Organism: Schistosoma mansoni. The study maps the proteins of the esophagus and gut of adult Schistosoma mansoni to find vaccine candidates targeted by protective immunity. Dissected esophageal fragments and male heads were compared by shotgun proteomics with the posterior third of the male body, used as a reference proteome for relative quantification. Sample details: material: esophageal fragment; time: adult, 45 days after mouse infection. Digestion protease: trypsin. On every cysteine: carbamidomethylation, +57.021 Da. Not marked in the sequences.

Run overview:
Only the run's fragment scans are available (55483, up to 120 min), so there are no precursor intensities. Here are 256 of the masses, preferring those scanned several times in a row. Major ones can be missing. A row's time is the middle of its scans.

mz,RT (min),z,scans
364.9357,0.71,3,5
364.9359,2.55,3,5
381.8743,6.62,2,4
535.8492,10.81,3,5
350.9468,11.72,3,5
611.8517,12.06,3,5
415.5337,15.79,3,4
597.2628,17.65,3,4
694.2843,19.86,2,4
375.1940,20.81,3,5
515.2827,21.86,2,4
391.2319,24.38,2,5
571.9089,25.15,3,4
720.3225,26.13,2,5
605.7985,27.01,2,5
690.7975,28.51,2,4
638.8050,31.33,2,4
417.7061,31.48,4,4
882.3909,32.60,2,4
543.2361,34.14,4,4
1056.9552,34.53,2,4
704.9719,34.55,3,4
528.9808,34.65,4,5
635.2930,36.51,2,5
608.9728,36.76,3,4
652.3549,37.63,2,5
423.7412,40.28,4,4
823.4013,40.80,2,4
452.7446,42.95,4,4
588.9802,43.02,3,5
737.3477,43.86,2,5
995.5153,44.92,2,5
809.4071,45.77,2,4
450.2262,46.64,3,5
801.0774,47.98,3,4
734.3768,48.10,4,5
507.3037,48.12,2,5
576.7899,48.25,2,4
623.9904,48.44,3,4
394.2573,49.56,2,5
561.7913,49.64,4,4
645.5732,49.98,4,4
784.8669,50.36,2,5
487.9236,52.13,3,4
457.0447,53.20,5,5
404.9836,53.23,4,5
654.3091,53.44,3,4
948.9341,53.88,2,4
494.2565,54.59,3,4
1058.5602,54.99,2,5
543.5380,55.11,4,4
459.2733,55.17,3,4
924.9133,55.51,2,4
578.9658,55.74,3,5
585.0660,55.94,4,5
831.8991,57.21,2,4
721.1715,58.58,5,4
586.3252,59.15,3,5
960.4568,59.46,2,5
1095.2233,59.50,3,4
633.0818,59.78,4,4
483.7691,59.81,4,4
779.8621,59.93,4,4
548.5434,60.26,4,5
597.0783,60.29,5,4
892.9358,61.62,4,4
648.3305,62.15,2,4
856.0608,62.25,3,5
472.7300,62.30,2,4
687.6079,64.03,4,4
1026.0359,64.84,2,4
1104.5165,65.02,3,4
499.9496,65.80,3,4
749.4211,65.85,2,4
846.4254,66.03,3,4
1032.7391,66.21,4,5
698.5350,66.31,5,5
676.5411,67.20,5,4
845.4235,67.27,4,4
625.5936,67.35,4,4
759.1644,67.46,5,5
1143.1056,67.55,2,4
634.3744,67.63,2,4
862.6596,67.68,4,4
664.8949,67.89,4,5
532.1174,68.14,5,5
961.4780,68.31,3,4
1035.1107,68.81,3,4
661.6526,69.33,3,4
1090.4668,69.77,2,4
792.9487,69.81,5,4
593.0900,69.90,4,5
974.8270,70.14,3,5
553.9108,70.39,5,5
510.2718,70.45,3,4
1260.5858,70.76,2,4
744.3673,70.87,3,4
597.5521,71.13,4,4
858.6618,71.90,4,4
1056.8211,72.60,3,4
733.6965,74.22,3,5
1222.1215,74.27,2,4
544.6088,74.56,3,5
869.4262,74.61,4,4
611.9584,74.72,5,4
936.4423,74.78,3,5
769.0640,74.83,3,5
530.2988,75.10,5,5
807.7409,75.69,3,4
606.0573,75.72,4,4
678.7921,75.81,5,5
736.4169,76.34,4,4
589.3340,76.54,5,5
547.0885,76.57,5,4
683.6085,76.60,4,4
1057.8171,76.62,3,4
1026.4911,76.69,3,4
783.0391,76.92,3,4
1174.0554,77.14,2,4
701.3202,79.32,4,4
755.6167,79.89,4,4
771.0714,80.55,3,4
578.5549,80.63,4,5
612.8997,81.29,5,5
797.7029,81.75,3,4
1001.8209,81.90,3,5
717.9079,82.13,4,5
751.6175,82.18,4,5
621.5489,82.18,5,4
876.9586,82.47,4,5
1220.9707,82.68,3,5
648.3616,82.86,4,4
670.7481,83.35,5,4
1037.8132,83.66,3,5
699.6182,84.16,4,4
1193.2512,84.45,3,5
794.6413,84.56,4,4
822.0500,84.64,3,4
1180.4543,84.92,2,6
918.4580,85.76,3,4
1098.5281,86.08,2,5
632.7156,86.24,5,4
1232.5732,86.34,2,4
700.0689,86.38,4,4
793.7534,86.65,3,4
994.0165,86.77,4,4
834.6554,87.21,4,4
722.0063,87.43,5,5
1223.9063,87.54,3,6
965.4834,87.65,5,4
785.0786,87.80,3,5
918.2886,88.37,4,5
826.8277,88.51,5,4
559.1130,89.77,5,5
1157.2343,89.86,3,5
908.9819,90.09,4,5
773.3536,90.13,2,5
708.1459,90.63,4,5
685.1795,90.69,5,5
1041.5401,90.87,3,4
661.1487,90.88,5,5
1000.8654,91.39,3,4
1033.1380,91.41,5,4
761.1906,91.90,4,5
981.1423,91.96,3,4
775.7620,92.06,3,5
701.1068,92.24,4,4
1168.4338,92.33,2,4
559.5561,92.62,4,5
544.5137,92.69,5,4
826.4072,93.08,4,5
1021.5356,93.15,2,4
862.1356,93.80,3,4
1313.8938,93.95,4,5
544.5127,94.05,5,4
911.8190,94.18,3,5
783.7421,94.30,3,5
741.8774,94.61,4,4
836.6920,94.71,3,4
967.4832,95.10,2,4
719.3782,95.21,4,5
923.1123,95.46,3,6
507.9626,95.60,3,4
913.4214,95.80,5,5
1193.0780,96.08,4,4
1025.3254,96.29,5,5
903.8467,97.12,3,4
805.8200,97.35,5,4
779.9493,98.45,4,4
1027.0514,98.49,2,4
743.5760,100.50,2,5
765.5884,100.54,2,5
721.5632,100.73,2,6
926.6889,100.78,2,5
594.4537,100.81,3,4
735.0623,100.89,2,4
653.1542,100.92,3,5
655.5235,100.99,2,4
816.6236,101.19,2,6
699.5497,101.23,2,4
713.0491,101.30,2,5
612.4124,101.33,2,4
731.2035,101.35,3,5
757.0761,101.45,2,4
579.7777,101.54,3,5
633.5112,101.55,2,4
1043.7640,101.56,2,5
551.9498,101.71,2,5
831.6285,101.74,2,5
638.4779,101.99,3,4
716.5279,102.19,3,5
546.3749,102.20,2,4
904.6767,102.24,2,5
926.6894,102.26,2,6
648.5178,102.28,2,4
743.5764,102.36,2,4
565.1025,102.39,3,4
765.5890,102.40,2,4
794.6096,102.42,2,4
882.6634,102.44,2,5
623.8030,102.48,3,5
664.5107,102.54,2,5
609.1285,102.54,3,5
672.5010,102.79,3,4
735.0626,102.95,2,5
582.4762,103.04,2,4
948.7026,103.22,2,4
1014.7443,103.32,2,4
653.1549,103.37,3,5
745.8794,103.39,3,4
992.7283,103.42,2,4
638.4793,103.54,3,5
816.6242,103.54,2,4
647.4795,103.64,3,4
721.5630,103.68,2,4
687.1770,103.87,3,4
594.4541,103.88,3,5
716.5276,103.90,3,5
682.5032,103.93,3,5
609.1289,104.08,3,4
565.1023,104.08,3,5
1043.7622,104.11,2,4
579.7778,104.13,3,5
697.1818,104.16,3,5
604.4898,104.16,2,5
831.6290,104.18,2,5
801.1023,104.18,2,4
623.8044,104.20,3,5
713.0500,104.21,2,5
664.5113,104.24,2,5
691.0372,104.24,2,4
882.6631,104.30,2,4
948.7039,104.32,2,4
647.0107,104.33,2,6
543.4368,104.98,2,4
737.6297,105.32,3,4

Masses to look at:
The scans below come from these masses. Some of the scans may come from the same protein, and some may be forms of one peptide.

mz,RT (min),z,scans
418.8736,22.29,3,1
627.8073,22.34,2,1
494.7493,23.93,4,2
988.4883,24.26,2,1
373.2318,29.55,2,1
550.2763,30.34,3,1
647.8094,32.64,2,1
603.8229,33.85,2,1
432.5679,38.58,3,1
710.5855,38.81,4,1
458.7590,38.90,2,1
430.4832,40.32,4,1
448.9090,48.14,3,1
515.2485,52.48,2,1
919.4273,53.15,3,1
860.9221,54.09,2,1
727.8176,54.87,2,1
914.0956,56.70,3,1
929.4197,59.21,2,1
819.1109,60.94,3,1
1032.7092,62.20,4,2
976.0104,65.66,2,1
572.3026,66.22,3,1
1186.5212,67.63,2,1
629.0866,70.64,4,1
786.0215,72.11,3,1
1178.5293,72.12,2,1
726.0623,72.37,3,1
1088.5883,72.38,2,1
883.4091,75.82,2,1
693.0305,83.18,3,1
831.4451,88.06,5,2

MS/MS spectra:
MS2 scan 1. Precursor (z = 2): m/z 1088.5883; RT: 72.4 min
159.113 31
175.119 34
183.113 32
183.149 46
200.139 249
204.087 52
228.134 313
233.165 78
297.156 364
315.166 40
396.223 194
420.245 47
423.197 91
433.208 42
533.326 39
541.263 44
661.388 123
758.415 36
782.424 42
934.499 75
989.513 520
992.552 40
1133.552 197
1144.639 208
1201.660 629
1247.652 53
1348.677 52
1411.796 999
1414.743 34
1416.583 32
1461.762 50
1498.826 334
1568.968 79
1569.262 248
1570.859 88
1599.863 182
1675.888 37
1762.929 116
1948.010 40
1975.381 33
What it could be:
* NISVYTSPIGPLCLGALSSVK [secure]
Protein: LanC-like protein 3 (A0A3Q0KU77)
What each peak is:
* 1411.796 = y14
* 1201.660 = y12
* 297.156 = b3-H2O
* 1498.826 = y15
* 228.134 = b2
* 200.139 = a2
* 1144.639 = y11
* 396.223 = b4-H2O
* 1599.863 = y16
* 661.388 = y7
* 1762.929 = y17
* 934.499 = y9
* 420.245 = y4
* 315.166 = b3
* 533.326 = y5

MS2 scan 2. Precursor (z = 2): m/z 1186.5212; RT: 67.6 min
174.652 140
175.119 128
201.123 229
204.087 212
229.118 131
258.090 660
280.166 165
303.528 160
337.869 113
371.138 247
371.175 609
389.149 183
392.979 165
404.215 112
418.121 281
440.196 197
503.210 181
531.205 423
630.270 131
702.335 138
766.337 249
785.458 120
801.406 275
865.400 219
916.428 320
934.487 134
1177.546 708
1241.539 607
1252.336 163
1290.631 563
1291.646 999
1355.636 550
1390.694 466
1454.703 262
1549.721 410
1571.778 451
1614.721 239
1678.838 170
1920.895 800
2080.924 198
What it could be:
* EVCPCLCVINFDVSEEVM[+15.9949]R [probable]
Protein: Adenylate kinase 1 (Smp_071390, G4V9S0) (or a close relative)
What each peak is:
* 1177.546 = y10-CH4SO
* 1241.539 = y10
* 1290.631 = y11-CH4SO
* 1549.721 = y13-CH4SO
* 801.406 = y7-CH4SO
* 766.337 = y6
* 371.138 = b3-H2O
* 201.123 = a2
* 865.400 = y7
* 389.149 = b3
* 229.118 = b2
* 175.119 = y1

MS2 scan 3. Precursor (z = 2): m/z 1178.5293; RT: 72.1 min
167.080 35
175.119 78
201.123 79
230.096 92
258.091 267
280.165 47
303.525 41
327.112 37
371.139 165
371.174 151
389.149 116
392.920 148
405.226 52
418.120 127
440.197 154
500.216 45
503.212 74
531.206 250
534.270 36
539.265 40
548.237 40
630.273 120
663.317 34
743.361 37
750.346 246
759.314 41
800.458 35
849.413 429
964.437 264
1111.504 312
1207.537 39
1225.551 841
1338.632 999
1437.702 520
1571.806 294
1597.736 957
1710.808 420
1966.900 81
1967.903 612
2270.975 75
Relative to scan 2, the neutral mass is about 15.98 Da lighter. Shared peaks include that scan's b3 and y1. Shifted by that mass: that scan's y6 to 750.346, y7 to 849.413, y10 to 1225.551.
What it could be:
* EVCPCLCVINFDVSEEVMR [secure]
Protein: Adenylate kinase 1 (Smp_071390, G4V9S0) (or a close relative)
What each peak is:
* 1338.632 = y11
* 1597.736 = y13
* 1225.551 = y10
* 1967.903 = y16
* 1437.702 = y12
* 849.413 = y7
* 1710.808 = y14
* 1111.504 = y9
* 258.091 = internal-CP
* 964.437 = y8
* 531.206 = internal-CPCL
* 750.346 = y6
* 371.139 = b3-H2O
* 371.174 = internal-PCL
* 418.120 = internal-CPC
* 630.273 = internal-PCLCV
* 389.149 = b3
* 230.096 = internal-CP-CO
* 201.123 = a2
* 175.119 = y1
* 405.226 = y3
* 759.314 = b6
* 1207.537 = y10-H2O
* 743.361 = internal-PCLCVI
* 534.270 = y4
* 663.317 = y5

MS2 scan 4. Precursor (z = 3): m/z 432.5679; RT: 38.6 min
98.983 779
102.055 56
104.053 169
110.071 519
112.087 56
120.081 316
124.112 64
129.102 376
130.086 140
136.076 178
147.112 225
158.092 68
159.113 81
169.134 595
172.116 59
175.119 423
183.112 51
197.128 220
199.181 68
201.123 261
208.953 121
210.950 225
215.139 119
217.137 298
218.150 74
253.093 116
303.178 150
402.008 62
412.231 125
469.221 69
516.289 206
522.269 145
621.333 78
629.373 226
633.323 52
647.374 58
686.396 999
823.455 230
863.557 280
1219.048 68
What it could be:
* LMLDHGINVQR [secure]
Protein: Succinate--CoA ligase [GDP-forming] subunit beta, mitochondrial (G4VBN6)
What each peak is:
* 686.396 = y6
* 110.071 = immonium H
* 175.119 = y1
* 217.137 = a2
* 823.455 = y7
* 629.373 = y5
* 516.289 = y4
* 104.053 = immonium M
* 303.178 = y2
* 412.231 = y7²⁺
* 253.093 = internal-DH
* 158.092 = y1-NH3
* 112.087 = immonium R-NH3

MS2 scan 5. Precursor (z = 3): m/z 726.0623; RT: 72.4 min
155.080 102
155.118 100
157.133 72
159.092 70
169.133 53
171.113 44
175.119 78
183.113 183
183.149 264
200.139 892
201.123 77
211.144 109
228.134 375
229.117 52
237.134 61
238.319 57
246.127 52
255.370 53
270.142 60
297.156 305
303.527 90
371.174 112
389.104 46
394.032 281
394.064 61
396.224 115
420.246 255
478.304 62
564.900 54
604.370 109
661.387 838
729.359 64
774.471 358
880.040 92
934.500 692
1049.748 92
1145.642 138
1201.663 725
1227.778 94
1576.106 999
The same neutral mass as scan 1, in a different charge state and at about the same time. Shared peaks include that scan's b2, y4, y7, y9 and y12.
What it could be:
* NISVYTSPIGPLCLGALSSVK [probable]
Protein: LanC-like protein 3 (A0A3Q0KU77)
What each peak is:
* 200.139 = a2
* 661.387 = y7
* 1201.663 = y12
* 934.500 = y9
* 228.134 = b2
* 774.471 = y8
* 297.156 = b3-H2O
* 183.149 = internal-PI-CO
* 420.246 = y4
* 183.113 = internal-IS-H2O
* 396.224 = b4-H2O
* 371.174 = internal-PLC
* 211.144 = internal-PI
* 604.370 = y6
* 155.080 = internal-GP
* 201.123 = internal-IS
* 478.304 = internal-PIGPL
* 171.113 = internal-IG

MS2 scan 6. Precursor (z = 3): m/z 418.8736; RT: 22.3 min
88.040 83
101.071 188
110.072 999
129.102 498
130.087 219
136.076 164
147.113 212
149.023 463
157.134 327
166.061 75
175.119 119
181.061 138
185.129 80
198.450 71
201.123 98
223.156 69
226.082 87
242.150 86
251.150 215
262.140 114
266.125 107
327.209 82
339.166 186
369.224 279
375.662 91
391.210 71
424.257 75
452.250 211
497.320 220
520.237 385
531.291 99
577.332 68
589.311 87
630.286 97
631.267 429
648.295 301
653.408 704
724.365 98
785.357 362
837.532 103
What it could be:
* QDLLHQGSNDK [secure]
Protein: S-methyl-5'-thioadenosine phosphorylase (G4VP86)
What each peak is:
* 110.072 = immonium H
* 129.102 = y1-H2O
* 631.267 = y6-NH3
* 520.237 = y5
* 785.357 = y7
* 648.295 = y6
* 130.087 = y1-NH3
* 251.150 = internal-LH
* 147.113 = y1
* 452.250 = b4-H2O
* 101.071 = a1
* 339.166 = b3-H2O
* 262.140 = y2
* 266.125 = internal-HQ
* 630.286 = y6-H2O
* 226.082 = b2-H2O
* 589.311 = b5-H2O
* 88.040 = immonium D
* 223.156 = internal-LH-CO
Looks chimeric with: AIGVKPPR [z=2] - y1 175.119, b2 185.129, b3 242.150, y3 369.224, y4 497.320, y6 653.408

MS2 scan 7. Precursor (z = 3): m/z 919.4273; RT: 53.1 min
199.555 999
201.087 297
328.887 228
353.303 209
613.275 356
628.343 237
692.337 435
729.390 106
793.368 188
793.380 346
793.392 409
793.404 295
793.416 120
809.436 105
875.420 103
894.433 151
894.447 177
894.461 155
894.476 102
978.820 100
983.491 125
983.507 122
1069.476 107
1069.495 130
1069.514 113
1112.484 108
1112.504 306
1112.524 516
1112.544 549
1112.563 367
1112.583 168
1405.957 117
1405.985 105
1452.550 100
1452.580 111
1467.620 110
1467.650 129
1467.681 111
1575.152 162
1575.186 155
What it could be:
* AFHEQLSVAEITNSCFETGNQM[+15.9949]VK [probable]
Protein: Tubulin alpha chain (Q26444)
What each peak is:
* 1112.544 = b10
* 692.337 = y6
* 793.392 = y7
* 613.275 = b5
* 628.343 = y6-CH4SO
* 894.447 = b8-H2O
* 1069.495 = y9
* 1467.650 = y13-CH4SO
* 983.491 = b9
* 729.390 = y7-CH4SO

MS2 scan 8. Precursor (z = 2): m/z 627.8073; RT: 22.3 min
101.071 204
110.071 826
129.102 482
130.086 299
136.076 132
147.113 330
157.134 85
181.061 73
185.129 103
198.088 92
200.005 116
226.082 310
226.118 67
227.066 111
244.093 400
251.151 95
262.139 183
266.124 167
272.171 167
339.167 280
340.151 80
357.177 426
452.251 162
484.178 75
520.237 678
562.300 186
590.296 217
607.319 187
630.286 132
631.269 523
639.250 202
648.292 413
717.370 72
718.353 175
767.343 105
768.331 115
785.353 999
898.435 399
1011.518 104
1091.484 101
The same neutral mass as scan 6, at another charge and at about the same time. The peaks in common include scan 6's y1, y2, y5, y6 and y7.
What it could be:
* QDLLHQGSNDK [secure]
Protein: S-methyl-5'-thioadenosine phosphorylase (G4VP86)
What each peak is:
* 785.353 = y7
* 110.071 = immonium H
* 520.237 = y5
* 631.269 = y6-NH3
* 129.102 = y1-H2O
* 357.177 = b3
* 648.292 = y6
* 244.093 = b2
* 898.435 = y8
* 147.113 = y1
* 226.082 = b2-H2O
* 130.086 = y1-NH3
* 339.167 = b3-H2O
* 590.296 = b5-NH3
* 101.071 = a1
* 607.319 = b5
* 262.139 = y2
* 718.353 = b6-NH3
* 266.124 = internal-HQ
* 452.251 = b4-H2O
* 630.286 = y6-H2O
* 768.331 = y7-NH3
* 227.066 = b2-NH3
* 767.343 = y7-H2O
* 1011.518 = y9
* 1091.484 = b10-NH3
* 251.151 = internal-LH
* 340.151 = b3-NH3
* 717.370 = b6-H2O

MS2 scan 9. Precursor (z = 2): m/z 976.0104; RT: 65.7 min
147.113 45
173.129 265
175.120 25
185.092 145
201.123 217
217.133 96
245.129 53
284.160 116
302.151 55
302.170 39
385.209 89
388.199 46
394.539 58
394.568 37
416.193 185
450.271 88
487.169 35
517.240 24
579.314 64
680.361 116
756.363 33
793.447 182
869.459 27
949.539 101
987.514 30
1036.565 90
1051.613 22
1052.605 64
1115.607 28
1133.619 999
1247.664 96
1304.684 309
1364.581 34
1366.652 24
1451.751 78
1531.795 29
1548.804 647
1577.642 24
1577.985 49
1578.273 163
What it could be:
* TVTTPFGNPSGVLTEGFVK [secure]
Protein: S-methyl-5'-thioadenosine phosphorylase (G4VP86)
What each peak is:
* 1133.619 = y11
* 1548.804 = y15
* 1304.684 = y13
* 173.129 = a2
* 201.123 = b2
* 416.193 = internal-PFGN
* 793.447 = y7
* 185.092 = internal-PS
* 680.361 = y6
* 284.160 = b3-H2O
* 949.539 = y9
* 217.133 = internal-PF-CO
* 1247.664 = y12
* 1036.565 = y10
* 385.209 = b4-H2O
* 450.271 = y4
* 1451.751 = y14
* 579.314 = y5
* 302.151 = internal-PFG
* 245.129 = internal-PF
* 147.113 = y1
* 302.170 = b3
* 1115.607 = y11-H2O

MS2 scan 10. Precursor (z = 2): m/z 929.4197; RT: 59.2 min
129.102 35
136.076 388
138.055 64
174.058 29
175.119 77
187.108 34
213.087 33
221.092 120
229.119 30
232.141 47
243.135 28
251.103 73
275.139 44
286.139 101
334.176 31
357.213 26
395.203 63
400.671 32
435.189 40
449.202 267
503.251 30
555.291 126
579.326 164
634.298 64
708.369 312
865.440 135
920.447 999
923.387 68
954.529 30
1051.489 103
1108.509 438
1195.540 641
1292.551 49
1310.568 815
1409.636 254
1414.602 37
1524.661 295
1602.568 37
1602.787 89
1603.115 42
What it could be:
* YGLDVDSGMPDEALYGR [uncertain]
* YGIDVDSGMPDEALYGR [uncertain]
Protein: LanC-like protein 3 (A0A3Q0KU77)
What each peak is for the first candidate:
* 920.447 = y8
* 1310.568 = y12
* 1195.540 = y11
* 1108.509 = y10
* 136.076 = immonium Y
* 708.369 = y6
* 1524.661 = y14
* 449.202 = b4
* 1409.636 = y13
* 579.326 = y5
* 221.092 = b2
* 1051.489 = y9
* 286.139 = internal-GLD
* 175.119 = y1
* 395.203 = y3
* 1292.551 = y12-H2O
* 232.141 = y2
* 213.087 = internal-PD
* 334.176 = b3
* 229.119 = internal-LD

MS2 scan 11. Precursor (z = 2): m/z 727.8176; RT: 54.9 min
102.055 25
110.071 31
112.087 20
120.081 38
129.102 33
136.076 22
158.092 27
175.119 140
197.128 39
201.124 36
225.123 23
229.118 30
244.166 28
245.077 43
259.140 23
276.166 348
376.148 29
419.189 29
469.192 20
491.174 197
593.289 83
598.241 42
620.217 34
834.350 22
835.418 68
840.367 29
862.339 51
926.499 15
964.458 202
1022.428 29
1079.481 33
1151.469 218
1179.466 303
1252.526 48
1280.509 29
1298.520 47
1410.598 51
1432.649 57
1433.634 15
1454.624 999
What it could be: unassigned

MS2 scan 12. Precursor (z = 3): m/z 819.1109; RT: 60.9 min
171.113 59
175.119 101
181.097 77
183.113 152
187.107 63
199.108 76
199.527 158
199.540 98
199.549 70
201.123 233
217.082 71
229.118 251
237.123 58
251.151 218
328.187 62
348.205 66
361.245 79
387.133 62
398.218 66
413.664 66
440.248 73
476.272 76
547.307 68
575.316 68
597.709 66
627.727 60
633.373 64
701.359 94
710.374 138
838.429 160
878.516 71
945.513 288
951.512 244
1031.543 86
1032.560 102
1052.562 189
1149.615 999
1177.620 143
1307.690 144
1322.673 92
What it could be:
* IDVSTPLHSVVSAPTLQYADTIK [secure]
Protein: Putative phospholipase DDHD1 (A0A5K4EQ94)
What each peak is:
* 1149.615 = y10
* 229.118 = b2
* 951.512 = y8
* 201.123 = a2
* 251.151 = internal-LH
* 1052.562 = y9
* 838.429 = y7
* 1307.690 = y12
* 710.374 = y6
* 1031.543 = b10-H2O
* 361.245 = y3
* 181.097 = internal-TP-H2O
* 199.108 = internal-TP
* 476.272 = y4
* 440.248 = internal-PTLQ
* 217.082 = internal-DT
* 575.316 = y10²⁺
* 547.307 = y5
* 348.205 = internal-PLH
* 633.373 = internal-PLHSVV
* 187.107 = internal-VS
* 328.187 = b3
* 171.113 = internal-TP-CO

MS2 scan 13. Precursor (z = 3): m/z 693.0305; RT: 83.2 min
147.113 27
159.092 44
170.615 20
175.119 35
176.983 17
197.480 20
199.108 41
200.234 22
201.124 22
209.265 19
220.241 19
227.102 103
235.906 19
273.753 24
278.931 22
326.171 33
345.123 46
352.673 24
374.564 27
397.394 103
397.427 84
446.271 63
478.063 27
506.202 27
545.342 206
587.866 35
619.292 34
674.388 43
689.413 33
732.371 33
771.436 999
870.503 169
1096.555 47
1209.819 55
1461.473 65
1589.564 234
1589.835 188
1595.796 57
What it could be:
* WGFDLINM[+15.9949]TLVPEVSLAR [secure]
Protein: S-methyl-5'-thioadenosine phosphorylase (G4VP86)
What each peak is:
* 771.436 = y7
* 545.342 = y5
* 870.503 = y8
* 227.102 = internal-PE
* 446.271 = y4
* 159.092 = immonium W
* 674.388 = y6
* 199.108 = internal-PE-CO
* 175.119 = y1
* 619.292 = b5
* 732.371 = b6
* 326.171 = internal-VPE
* 506.202 = b4
* 201.124 = internal-SL

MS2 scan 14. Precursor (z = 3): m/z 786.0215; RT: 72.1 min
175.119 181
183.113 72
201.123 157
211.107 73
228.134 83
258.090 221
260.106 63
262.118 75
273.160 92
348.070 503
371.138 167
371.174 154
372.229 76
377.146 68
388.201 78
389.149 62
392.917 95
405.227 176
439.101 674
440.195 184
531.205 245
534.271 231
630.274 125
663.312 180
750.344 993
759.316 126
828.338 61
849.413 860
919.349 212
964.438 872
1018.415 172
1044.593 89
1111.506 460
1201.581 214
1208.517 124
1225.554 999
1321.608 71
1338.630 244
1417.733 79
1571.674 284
Same neutral mass as scan 3, in a different charge state and at about the same time. The peaks in common include that scan's y4, y5, y6, y7, y8, y9, y10 and y11.
What it could be:
* EVCPCLCVINFDVSEEVMR [secure]
Protein: Adenylate kinase 1 (Smp_071390, G4V9S0) (or a close relative)
What each peak is:
* 1225.554 = y10
* 750.344 = y6
* 964.438 = y8
* 849.413 = y7
* 1111.506 = y9
* 531.205 = internal-CPCL
* 1338.630 = y11
* 534.271 = y4
* 258.090 = internal-CP
* 919.349 = b7
* 175.119 = y1
* 663.312 = y5
* 405.227 = y3
* 1018.415 = b8
* 371.138 = b3-H2O
* 201.123 = a2
* 371.174 = internal-PCL
* 759.316 = b6
* 630.274 = internal-PCLCV
* 1208.517 = y10-NH3
* 228.134 = internal-IN
* 388.201 = y3-NH3
* 262.118 = internal-NF
* 211.107 = b2-H2O
* 1321.608 = y11-NH3
* 377.146 = internal-NFD
* 260.106 = internal-VC
* 389.149 = b3

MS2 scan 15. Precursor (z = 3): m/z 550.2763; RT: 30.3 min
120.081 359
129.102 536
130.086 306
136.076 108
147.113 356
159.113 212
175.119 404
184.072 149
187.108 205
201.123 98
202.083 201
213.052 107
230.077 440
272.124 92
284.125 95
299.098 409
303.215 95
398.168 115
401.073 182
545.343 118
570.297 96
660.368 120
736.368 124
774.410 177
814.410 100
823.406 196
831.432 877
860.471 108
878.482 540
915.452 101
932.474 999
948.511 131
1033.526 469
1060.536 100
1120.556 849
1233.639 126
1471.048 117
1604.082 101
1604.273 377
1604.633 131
What it could be:
* NDSVLSTTGNDEIKR [secure]
Protein: Putative spfh domain / Band 7 family protein (G4V8L7)
What each peak is:
* 932.474 = y8
* 831.432 = y7
* 1120.556 = y10
* 1033.526 = y9
* 230.077 = b2
* 299.098 = b3-H2O
* 175.119 = y1
* 159.113 = internal-SV-CO
* 187.108 = internal-SV
* 202.083 = a2
* 774.410 = y6
* 1233.639 = y11
* 660.368 = y5
* 545.343 = y4
* 398.168 = b4-H2O
* 213.052 = b2-NH3
* 915.452 = y8-NH3
* 814.410 = y7-NH3
* 201.123 = internal-LS
* 303.215 = y2

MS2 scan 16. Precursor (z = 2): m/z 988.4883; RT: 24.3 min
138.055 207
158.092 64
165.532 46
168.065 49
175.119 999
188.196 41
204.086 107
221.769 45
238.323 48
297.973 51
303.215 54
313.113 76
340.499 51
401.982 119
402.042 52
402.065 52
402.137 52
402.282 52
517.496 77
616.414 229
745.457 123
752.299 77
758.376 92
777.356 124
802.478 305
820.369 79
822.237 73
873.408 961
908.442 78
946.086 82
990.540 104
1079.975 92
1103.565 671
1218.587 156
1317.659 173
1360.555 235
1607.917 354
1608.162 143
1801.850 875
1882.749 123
What it could be:
* AETSNRVDDNEETIVKR [secure]
Protein: Adenylate kinase 1 (Smp_071390, G4V9S0) (or a close relative)
What each peak is:
* 175.119 = y1
* 873.408 = b8
* 1801.850 = b16
* 1103.565 = y9
* 1360.555 = b12
* 616.414 = y5
* 1317.659 = y11
* 1218.587 = y10
* 745.457 = y6
* 758.376 = b7
* 158.092 = y1-NH3
* 303.215 = y2
* 402.282 = y3

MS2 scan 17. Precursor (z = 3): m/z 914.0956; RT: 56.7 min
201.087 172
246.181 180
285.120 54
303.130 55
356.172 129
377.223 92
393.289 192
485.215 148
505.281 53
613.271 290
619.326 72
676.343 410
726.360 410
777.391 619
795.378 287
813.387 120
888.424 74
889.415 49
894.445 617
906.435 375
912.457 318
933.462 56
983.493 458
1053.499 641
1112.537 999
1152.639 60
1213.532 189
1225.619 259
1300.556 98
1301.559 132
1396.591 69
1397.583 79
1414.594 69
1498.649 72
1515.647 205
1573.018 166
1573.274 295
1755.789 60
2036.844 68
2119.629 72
Compared with scan 7, this peptide measures about 16.00 Da lighter. The peaks in common include scan 7's b5, b9 and b10. Moved by the same mass: scan 7's y6 to 676.343, y7 to 777.391, y9 to 1053.499.
What it could be:
* AFHEQLSVAEITNSCFETGNQMVK [secure]
Protein: Tubulin alpha chain (Q26444)
What each peak is:
* 1112.537 = b10
* 1053.499 = y9
* 777.391 = y7
* 894.445 = b8-H2O
* 983.493 = b9
* 726.360 = b6
* 676.343 = y6
* 906.435 = y8
* 912.457 = b8
* 613.271 = b5
* 795.378 = b7-H2O
* 1225.619 = b11
* 1515.647 = y13
* 1213.532 = y10
* 246.181 = y2
* 201.087 = internal-AE
* 485.215 = b4
* 1301.559 = y11 isotope
* 356.172 = b3
* 813.387 = b7
* 1300.556 = y11
* 377.223 = y3
* 1397.583 = y12-NH3
* 888.424 = y8-H2O
* 1498.649 = y13-NH3
* 619.326 = y5
* 1414.594 = y12
* 1396.591 = y12-H2O
* 303.130 = internal-TNS
* 285.120 = internal-TNS-H2O
* 505.281 = y4
* 889.415 = y8-NH3

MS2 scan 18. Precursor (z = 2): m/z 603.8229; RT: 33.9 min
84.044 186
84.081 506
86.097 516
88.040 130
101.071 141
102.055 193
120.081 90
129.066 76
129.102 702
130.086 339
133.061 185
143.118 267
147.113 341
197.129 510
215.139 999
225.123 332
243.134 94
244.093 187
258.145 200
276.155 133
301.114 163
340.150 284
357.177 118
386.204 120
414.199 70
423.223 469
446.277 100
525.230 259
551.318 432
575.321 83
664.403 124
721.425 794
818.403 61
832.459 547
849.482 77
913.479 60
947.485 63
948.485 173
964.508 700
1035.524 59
What it could be:
* ELDQGIKFEK [secure]
Protein: Adenylate kinase 1 (Smp_071390, G4V9S0) (or a close relative)
What each peak is:
* 215.139 = a2
* 721.425 = y6
* 129.102 = y1-H2O
* 964.508 = y8
* 832.459 = y7-NH3
* 86.097 = immonium L/I
* 84.081 = immonium K-NH3
* 423.223 = y3
* 551.318 = y4
* 147.113 = y1
* 130.086 = y1-NH3
* 225.123 = b2-H2O
* 340.150 = b3-H2O
* 525.230 = b5-H2O
* 258.145 = y2-H2O
* 102.055 = a1
* 244.093 = internal-DQ
* 84.044 = immonium E-H2O
* 301.114 = internal-DQG
* 101.071 = immonium Q
* 276.155 = y2
* 88.040 = immonium D
* 664.403 = y5
* 357.177 = internal-LDQ
* 446.277 = internal-GIKF
* 243.134 = b2
* 120.081 = immonium F
* 849.482 = y7
* 414.199 = internal-LDQG
* 947.485 = y8-NH3
* 913.479 = b8-H2O

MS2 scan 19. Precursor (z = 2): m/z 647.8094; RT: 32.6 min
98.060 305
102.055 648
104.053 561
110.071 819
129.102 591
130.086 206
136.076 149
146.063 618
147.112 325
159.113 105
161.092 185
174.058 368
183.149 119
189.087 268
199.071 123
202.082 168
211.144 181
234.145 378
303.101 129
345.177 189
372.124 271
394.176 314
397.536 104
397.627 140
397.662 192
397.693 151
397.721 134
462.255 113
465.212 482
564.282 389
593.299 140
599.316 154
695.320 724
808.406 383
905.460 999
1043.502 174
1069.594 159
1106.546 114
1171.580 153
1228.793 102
What it could be:
* TSNSPIMVACSK [secure]
Protein: Succinate--CoA ligase [GDP-forming] subunit beta, mitochondrial (G4VBN6)
What each peak is:
* 905.460 = y8
* 695.320 = y6
* 129.102 = y1-H2O
* 104.053 = immonium M
* 465.212 = y4
* 564.282 = y5
* 808.406 = y7
* 234.145 = y2
* 147.112 = y1
* 394.176 = y3
* 189.087 = b2
* 130.086 = y1-NH3
* 161.092 = a2
* 211.144 = internal-PI
* 202.082 = internal-SN
* 183.149 = internal-PI-CO

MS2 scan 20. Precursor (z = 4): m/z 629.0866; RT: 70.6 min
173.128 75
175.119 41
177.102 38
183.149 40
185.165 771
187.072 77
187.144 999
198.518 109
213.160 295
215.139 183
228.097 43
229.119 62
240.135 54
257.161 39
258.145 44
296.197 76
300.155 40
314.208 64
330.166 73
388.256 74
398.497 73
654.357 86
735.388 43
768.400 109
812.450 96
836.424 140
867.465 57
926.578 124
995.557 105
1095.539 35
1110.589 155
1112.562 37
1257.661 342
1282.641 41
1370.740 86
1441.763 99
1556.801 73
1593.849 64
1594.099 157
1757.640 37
What it could be:
* VITIDASGTVDAIFDKVNHELQK [secure]
Protein: Adenylate kinase 1 (Smp_071390, G4V9S0) (or a close relative)
What each peak is:
* 187.144 = internal-IT-CO
* 185.165 = a2
* 1257.661 = y10
* 213.160 = b2
* 215.139 = internal-IT
* 1110.589 = y9
* 768.400 = y6
* 995.557 = y8
* 1441.763 = y12
* 1370.740 = y11
* 654.357 = y5
* 187.072 = internal-DA
* 296.197 = b3-H2O
* 388.256 = y3
* 1556.801 = y13
* 330.166 = internal-TID
* 314.208 = b3
* 229.119 = internal-ID
* 867.465 = y7
* 258.145 = y2-NH3
* 300.155 = internal-IDA
* 257.161 = y2-H2O

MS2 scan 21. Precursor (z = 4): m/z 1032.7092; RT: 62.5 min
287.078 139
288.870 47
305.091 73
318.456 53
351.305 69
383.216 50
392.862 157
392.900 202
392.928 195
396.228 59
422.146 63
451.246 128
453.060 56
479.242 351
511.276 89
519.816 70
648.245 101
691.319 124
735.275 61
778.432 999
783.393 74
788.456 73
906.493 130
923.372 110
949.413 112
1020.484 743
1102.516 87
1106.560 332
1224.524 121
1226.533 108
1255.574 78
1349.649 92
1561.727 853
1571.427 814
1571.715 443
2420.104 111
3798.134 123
What it could be:
* TISPCENFFQYACGSYYPPFHPDQN[+0.9840]AEQPAVQAHR [favoured]
* TISPCENFFQYACGSYYPPFHPDQ[+0.9840]NAEQPAVQAHR [outside chance]
Protein: Family M13 non-peptidase homologue (M13 family) (A0A3Q0KBE3)
What each peak is for the first candidate:
* 778.432 = y7
* 1561.727 = y14
* 1020.484 = y18²⁺
* 479.242 = internal-PPFH
* 1106.560 = y10
* 287.078 = internal-CGS-H2O
* 906.493 = y8
* 691.319 = internal-PPFHPD
* 1224.524 = b10
* 949.413 = b8
* 648.245 = internal-PCENF
* 1349.649 = y12
* 511.276 = y4
* 1255.574 = y22²⁺
* 305.091 = internal-CGS
* 383.216 = y3

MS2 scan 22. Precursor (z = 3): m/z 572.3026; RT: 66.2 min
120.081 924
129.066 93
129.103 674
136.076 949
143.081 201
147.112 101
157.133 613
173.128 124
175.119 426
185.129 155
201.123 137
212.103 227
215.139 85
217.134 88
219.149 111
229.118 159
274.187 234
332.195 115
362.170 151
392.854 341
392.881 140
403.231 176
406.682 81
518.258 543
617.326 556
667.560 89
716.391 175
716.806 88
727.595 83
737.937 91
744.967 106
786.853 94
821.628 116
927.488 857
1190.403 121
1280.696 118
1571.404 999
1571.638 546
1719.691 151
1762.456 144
What it could be:
* AIFVDLEPNVVDEVR [secure]
Protein: Tubulin alpha chain (Q26444)
What each peak is:
* 120.081 = immonium F
* 927.488 = y8
* 157.133 = a2
* 617.326 = y5
* 518.258 = y4
* 175.119 = y1
* 274.187 = y2
* 212.103 = internal-PN
* 403.231 = y3
* 716.391 = y6
* 229.118 = internal-DL
* 185.129 = b2
* 362.170 = internal-FVD
* 201.123 = internal-DL-CO
* 332.195 = b3

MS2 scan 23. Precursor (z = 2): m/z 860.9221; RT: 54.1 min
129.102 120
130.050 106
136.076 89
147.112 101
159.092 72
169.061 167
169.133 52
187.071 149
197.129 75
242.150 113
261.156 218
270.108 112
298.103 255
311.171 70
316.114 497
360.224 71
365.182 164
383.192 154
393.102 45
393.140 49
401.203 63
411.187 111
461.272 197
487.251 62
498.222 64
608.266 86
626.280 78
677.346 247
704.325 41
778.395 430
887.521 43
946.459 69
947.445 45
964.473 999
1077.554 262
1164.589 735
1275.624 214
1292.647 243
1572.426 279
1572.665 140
What it could be:
* EGEIQSIWTSETVNK [secure]
Protein: Family M13 non-peptidase homologue (M13 family) (A0A3Q0KBE3)
What each peak is:
* 964.473 = y8
* 1164.589 = y10
* 316.114 = b3
* 778.395 = y7
* 1077.554 = y9
* 298.103 = b3-H2O
* 677.346 = y6
* 1292.647 = y11
* 261.156 = y2
* 1275.624 = y11-NH3
* 461.272 = y4
* 169.061 = b2-H2O
* 187.071 = b2
* 129.102 = y1-H2O
* 242.150 = internal-IQ
* 411.187 = b4-H2O
* 147.112 = y1
* 626.280 = b6-H2O
* 159.092 = immonium W
* 360.224 = y3
* 946.459 = y8-H2O
* 947.445 = y8-NH3

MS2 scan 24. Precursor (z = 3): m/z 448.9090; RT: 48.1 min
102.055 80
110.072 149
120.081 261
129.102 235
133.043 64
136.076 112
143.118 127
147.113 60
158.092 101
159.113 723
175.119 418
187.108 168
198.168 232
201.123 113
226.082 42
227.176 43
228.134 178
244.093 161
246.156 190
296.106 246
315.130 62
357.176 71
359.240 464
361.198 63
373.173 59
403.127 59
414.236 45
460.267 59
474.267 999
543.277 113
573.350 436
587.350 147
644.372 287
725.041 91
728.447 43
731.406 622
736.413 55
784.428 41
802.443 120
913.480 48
What it could be:
* SVINEASGLDIAR [secure]
Protein: Family M13 non-peptidase homologue (M13 family) (A0A3Q0KBE3)
What each peak is:
* 474.267 = y4
* 159.113 = a2
* 731.406 = y7
* 359.240 = y3
* 175.119 = y1
* 644.372 = y6
* 246.156 = y2
* 228.134 = internal-IN
* 187.108 = b2
* 244.093 = internal-NE
* 587.350 = y5
* 802.443 = y8
* 543.277 = b5
* 158.092 = y1-NH3
* 102.055 = immonium E
* 357.176 = internal-INE
* 315.130 = internal-NEA
* 373.173 = internal-SGLD
* 913.480 = y9-H2O
* 414.236 = b4
* 226.082 = internal-NE-H2O
* 784.428 = y8-H2O

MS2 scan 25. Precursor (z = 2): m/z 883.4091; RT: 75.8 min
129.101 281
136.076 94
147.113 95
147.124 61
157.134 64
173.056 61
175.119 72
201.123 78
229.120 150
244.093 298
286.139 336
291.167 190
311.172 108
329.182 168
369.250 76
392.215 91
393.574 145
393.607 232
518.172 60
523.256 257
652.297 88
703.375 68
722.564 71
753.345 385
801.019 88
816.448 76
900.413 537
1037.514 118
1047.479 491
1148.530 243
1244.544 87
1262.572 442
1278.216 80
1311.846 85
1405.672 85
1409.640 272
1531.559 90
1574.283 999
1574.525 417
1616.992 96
What it could be:
* IDGAFNTFFTEMTSGK [secure]
Protein: Tubulin alpha chain (Q26444)
What each peak is:
* 900.413 = y8
* 1047.479 = y9
* 1262.572 = y11
* 753.345 = y7
* 286.139 = b3
* 244.093 = internal-DGA
* 129.101 = y1-H2O
* 1409.640 = y12
* 523.256 = y5
* 1148.530 = y10
* 291.167 = y3
* 229.120 = b2
* 147.113 = y1
* 392.215 = y4
* 652.297 = y6
* 201.123 = a2
* 173.056 = internal-DG

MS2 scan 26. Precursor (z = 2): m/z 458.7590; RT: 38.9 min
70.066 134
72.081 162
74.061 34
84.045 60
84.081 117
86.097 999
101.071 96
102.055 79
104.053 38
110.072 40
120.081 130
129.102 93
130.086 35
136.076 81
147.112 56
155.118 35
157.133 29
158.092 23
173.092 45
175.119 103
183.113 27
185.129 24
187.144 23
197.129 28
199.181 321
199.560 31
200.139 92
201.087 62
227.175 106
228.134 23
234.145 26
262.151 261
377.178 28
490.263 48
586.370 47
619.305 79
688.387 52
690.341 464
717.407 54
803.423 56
What it could be:
* LLAELDSR [secure]
Protein: Mitochondrial inner membrane protein OXA1L (A0A5K4FEN9)
What each peak is:
* 86.097 = immonium L/I
* 690.341 = y6
* 199.181 = a2
* 262.151 = y2
* 227.175 = b2
* 175.119 = y1
* 619.305 = y5
* 102.055 = immonium E
* 201.087 = internal-AE
* 84.045 = immonium E-H2O
* 803.423 = y7
* 490.263 = y4
* 173.092 = internal-AE-CO
* 157.133 = internal-LA-CO
* 377.178 = y3
* 185.129 = internal-LA
* 158.092 = y1-NH3

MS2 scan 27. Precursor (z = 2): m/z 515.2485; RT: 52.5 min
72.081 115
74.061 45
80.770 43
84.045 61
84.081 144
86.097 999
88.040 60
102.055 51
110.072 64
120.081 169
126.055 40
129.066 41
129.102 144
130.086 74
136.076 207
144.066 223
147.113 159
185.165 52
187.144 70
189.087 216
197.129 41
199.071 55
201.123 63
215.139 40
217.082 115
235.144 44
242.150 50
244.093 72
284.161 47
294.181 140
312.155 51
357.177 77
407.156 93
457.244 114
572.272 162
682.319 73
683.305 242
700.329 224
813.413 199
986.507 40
What it could be:
* DTIQDYFK [secure]
Protein: Family M13 non-peptidase homologue (M13 family) (A0A3Q0KBE3)
What each peak is:
* 86.097 = immonium L/I
* 683.305 = y5-NH3
* 700.329 = y5
* 189.087 = a2
* 136.076 = immonium Y
* 813.413 = y6
* 120.081 = immonium F
* 572.272 = y4
* 147.113 = y1
* 84.081 = immonium K-NH3
* 129.102 = y1-H2O
* 294.181 = y2
* 217.082 = b2
* 457.244 = y3
* 407.156 = internal-QDY
* 357.177 = internal-IQD
* 130.086 = y1-NH3
* 682.319 = y5-H2O
* 244.093 = internal-QD
* 187.144 = internal-TI-CO
* 84.045 = immonium Q-NH3
* 88.040 = a1
* 199.071 = b2-H2O
* 312.155 = b3-H2O
* 242.150 = internal-IQ
* 74.061 = immonium T
* 197.129 = internal-TI-H2O
* 215.139 = internal-TI

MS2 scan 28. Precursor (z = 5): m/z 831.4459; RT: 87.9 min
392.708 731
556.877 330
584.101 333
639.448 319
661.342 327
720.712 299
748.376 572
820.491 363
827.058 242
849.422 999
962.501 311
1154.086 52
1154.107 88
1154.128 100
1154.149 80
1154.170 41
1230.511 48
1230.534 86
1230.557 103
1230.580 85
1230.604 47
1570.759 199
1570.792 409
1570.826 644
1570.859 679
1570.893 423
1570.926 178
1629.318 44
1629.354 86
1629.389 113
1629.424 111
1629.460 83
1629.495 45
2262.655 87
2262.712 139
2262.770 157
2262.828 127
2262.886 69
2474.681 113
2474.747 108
What it could be: no peptide assigned

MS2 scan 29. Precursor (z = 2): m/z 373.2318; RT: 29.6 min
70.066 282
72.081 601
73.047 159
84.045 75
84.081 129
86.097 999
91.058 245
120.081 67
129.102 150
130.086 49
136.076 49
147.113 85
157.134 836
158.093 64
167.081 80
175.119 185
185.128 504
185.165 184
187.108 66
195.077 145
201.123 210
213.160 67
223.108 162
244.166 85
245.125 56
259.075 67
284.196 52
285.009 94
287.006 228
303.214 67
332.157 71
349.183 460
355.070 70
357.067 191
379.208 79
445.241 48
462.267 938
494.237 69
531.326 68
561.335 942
What it could be:
* ALVLSSR [probable]
Protein: S-methyl-5'-thioadenosine phosphorylase (G4VP86)
What each peak is:
* 86.097 = immonium L/I
* 561.335 = y5
* 462.267 = y4
* 157.134 = a2
* 72.081 = immonium V
* 185.128 = b2
* 349.183 = y3
* 201.123 = internal-LS
* 175.119 = y1
* 185.165 = internal-LV-CO
* 332.157 = y3-NH3
* 213.160 = internal-LV
* 158.093 = y1-NH3
* 245.125 = y2-NH3
* 284.196 = b3
* 445.241 = y4-NH3

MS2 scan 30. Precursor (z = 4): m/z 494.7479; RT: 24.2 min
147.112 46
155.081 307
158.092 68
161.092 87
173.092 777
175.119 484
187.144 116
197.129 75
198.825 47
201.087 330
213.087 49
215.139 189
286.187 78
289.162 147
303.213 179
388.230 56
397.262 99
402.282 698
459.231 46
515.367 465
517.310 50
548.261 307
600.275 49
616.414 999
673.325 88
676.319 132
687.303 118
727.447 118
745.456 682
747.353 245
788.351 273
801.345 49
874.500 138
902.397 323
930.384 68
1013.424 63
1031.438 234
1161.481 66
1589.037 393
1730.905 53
Same neutral mass as scan 16, at another charge and at about the same time. The peaks in common include that scan's y1, y2, y3, y5 and y6.
What it could be:
* AETSNRVDDNEETIVKR [secure]
Protein: Adenylate kinase 1 (Smp_071390, G4V9S0) (or a close relative)
What each peak is:
* 616.414 = y5
* 173.092 = a2
* 402.282 = y3
* 745.456 = y6
* 175.119 = y1
* 515.367 = y4
* 201.087 = b2
* 215.139 = internal-TI
* 303.213 = y2
* 874.500 = y7
* 727.447 = y6-H2O
* 187.144 = internal-TI-CO
* 286.187 = y2-NH3
* 197.129 = internal-TI-H2O
* 158.092 = y1-NH3
* 459.231 = internal-TSNR

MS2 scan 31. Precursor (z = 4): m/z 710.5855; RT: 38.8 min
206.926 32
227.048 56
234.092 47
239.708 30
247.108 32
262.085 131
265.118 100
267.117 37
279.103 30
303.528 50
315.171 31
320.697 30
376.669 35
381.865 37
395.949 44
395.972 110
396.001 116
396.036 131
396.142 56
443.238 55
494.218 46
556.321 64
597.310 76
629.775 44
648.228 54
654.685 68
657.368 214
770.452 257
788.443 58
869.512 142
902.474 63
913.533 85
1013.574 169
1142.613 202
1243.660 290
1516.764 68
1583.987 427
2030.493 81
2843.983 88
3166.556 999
What it could be:
* TCSSDTISNHPCVHTEGSVITINGPR [probable]
Protein: S-methyl-5'-thioadenosine phosphorylase (G4VP86)
What each peak is:
* 1243.660 = y12
* 770.452 = y7
* 657.368 = y6
* 1142.613 = y11
* 1013.574 = y10
* 869.512 = y8
* 262.085 = b2
* 556.321 = y5
* 443.238 = y4
* 234.092 = a2
* 494.218 = internal-HPCV

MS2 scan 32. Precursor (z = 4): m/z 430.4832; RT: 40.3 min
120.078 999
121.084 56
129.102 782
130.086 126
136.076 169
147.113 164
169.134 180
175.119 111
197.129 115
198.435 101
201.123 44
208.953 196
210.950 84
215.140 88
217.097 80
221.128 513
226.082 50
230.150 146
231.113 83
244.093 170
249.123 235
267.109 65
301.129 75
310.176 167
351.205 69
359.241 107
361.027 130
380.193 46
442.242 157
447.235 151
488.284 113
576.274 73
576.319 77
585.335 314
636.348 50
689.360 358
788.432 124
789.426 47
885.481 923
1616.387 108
What it could be:
* TFNELTKPVIEHYK [secure]
Protein: Adenylate kinase 1 (Smp_071390, G4V9S0) (or a close relative)
What each peak is:
* 120.078 = immonium F
* 885.481 = y7
* 129.102 = y1-H2O
* 221.128 = a2
* 689.360 = y5
* 249.123 = b2
* 169.134 = internal-PV-CO
* 244.093 = internal-NE
* 136.076 = immonium Y
* 310.176 = y2
* 147.113 = y1
* 447.235 = y3
* 230.150 = internal-TK
* 130.086 = y1-NH3
* 788.432 = y6
* 197.129 = internal-PV
* 215.140 = internal-LT
* 231.113 = b2-H2O
* 301.129 = internal-HY
* 576.274 = y4
* 267.109 = internal-EH
* 226.082 = internal-NE-H2O
* 380.193 = internal-IEH

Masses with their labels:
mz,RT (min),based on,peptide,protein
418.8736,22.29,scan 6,QDLLHQGSNDK,S-methyl-5'-thioadenosine phosphorylase (G4VP86)
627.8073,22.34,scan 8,QDLLHQGSNDK,S-methyl-5'-thioadenosine phosphorylase (G4VP86)
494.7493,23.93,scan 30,AETSNRVDDNEETIVKR,Smp_071390 (or a close relative)
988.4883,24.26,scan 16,AETSNRVDDNEETIVKR,Smp_071390 (or a close relative)
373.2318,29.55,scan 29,ALVLSSR,S-methyl-5'-thioadenosine phosphorylase (G4VP86)
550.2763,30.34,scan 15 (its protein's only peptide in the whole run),NDSVLSTTGNDEIKR,Putative spfh domain / Band 7 family protein (G4V8L7) (rests on one peptide)
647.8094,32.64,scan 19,TSNSPIMVACSK,"Succinate--CoA ligase [GDP-forming] subunit beta, mitochondrial (G4VBN6)"
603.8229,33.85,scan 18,ELDQGIKFEK,Smp_071390 (or a close relative)
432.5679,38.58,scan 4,LMLDHGINVQR,"Succinate--CoA ligase [GDP-forming] subunit beta, mitochondrial (G4VBN6)"
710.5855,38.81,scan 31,TCSSDTISNHPCVHTEGSVITINGPR,S-methyl-5'-thioadenosine phosphorylase (G4VP86)
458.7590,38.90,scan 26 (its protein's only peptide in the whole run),LLAELDSR,Mitochondrial inner membrane protein OXA1L (A0A5K4FEN9) (rests on one peptide)
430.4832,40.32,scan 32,TFNELTKPVIEHYK,Smp_071390 (or a close relative)
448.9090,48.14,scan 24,SVINEASGLDIAR,Family M13 non-peptidase homologue (M13 family) (A0A3Q0KBE3)
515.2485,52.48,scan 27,DTIQDYFK,Family M13 non-peptidase homologue (M13 family) (A0A3Q0KBE3)
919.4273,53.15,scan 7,AFHEQLSVAEITNSCFETGNQM[+15.9949]VK,Tubulin alpha chain (Q26444)
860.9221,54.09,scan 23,EGEIQSIWTSETVNK,Family M13 non-peptidase homologue (M13 family) (A0A3Q0KBE3)
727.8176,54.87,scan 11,unknown,-
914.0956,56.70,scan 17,AFHEQLSVAEITNSCFETGNQMVK,Tubulin alpha chain (Q26444)
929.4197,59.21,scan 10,YGLDVDSGMPDEALYGR (I or L uncertain),LanC-like protein 3 (A0A3Q0KU77)
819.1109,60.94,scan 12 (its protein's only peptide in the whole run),IDVSTPLHSVVSAPTLQYADTIK,Putative phospholipase DDHD1 (A0A5K4EQ94) (rests on one peptide)
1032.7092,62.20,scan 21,TISPCENFFQYACGSYYPPFHPDQN[+0.9840]AEQPAVQAHR (site uncertain),Family M13 non-peptidase homologue (M13 family) (A0A3Q0KBE3)
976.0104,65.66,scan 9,TVTTPFGNPSGVLTEGFVK,S-methyl-5'-thioadenosine phosphorylase (G4VP86)
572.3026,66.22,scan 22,AIFVDLEPNVVDEVR,Tubulin alpha chain (Q26444)
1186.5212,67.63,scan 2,EVCPCLCVINFDVSEEVM[+15.9949]R,Smp_071390 (or a close relative)
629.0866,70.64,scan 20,VITIDASGTVDAIFDKVNHELQK,Smp_071390 (or a close relative)
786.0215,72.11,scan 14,EVCPCLCVINFDVSEEVMR,Smp_071390 (or a close relative)
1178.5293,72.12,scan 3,EVCPCLCVINFDVSEEVMR,Smp_071390 (or a close relative)
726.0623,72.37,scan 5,NISVYTSPIGPLCLGALSSVK,LanC-like protein 3 (A0A3Q0KU77)
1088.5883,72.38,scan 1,NISVYTSPIGPLCLGALSSVK,LanC-like protein 3 (A0A3Q0KU77)
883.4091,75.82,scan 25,IDGAFNTFFTEMTSGK,Tubulin alpha chain (Q26444)
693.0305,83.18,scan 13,WGFDLINM[+15.9949]TLVPEVSLAR,S-methyl-5'-thioadenosine phosphorylase (G4VP86)
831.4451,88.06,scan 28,unknown,-

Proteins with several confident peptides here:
- Scans 1, 5 and 10: 2 peptides of LanC-like protein 3 (A0A3Q0KU77). These scans cover residues 108-128 and 149-165 of its 429 residues.
- Scans 2, 3, 14, 16, 18, 20, 30 and 32: 5 peptides of Adenylate kinase 1 (Smp_071390, G4V9S0). These scans cover residues 99-127, 134-150, 153-166 and 171-193 of its 197 residues. Each could also come from a close relative.
- Scans 4 and 19: 2 peptides of Succinate--CoA ligase [GDP-forming] subunit beta, mitochondrial (G4VBN6). These scans cover residues 32-42 and 145-156 of its 441 residues.
- Scans 6, 8, 9, 13, 29 and 31: 5 peptides of S-methyl-5'-thioadenosine phosphorylase (G4VP86). These scans cover residues 27-45, 161-186, 199-216 and 282-299 of its 299 residues.
- Scans 7, 17, 22 and 25: 3 peptides of Tubulin alpha chain (Q26444). These scans cover residues 45-60, 65-79 and 281-304 of its 451 residues.
- Scans 21, 23, 24 and 27: 4 peptides of Family M13 non-peptidase homologue (M13 family) (A0A3Q0KBE3). These scans cover residues 139-173, 182-189, 716-730 and 770-782 of its 878 residues.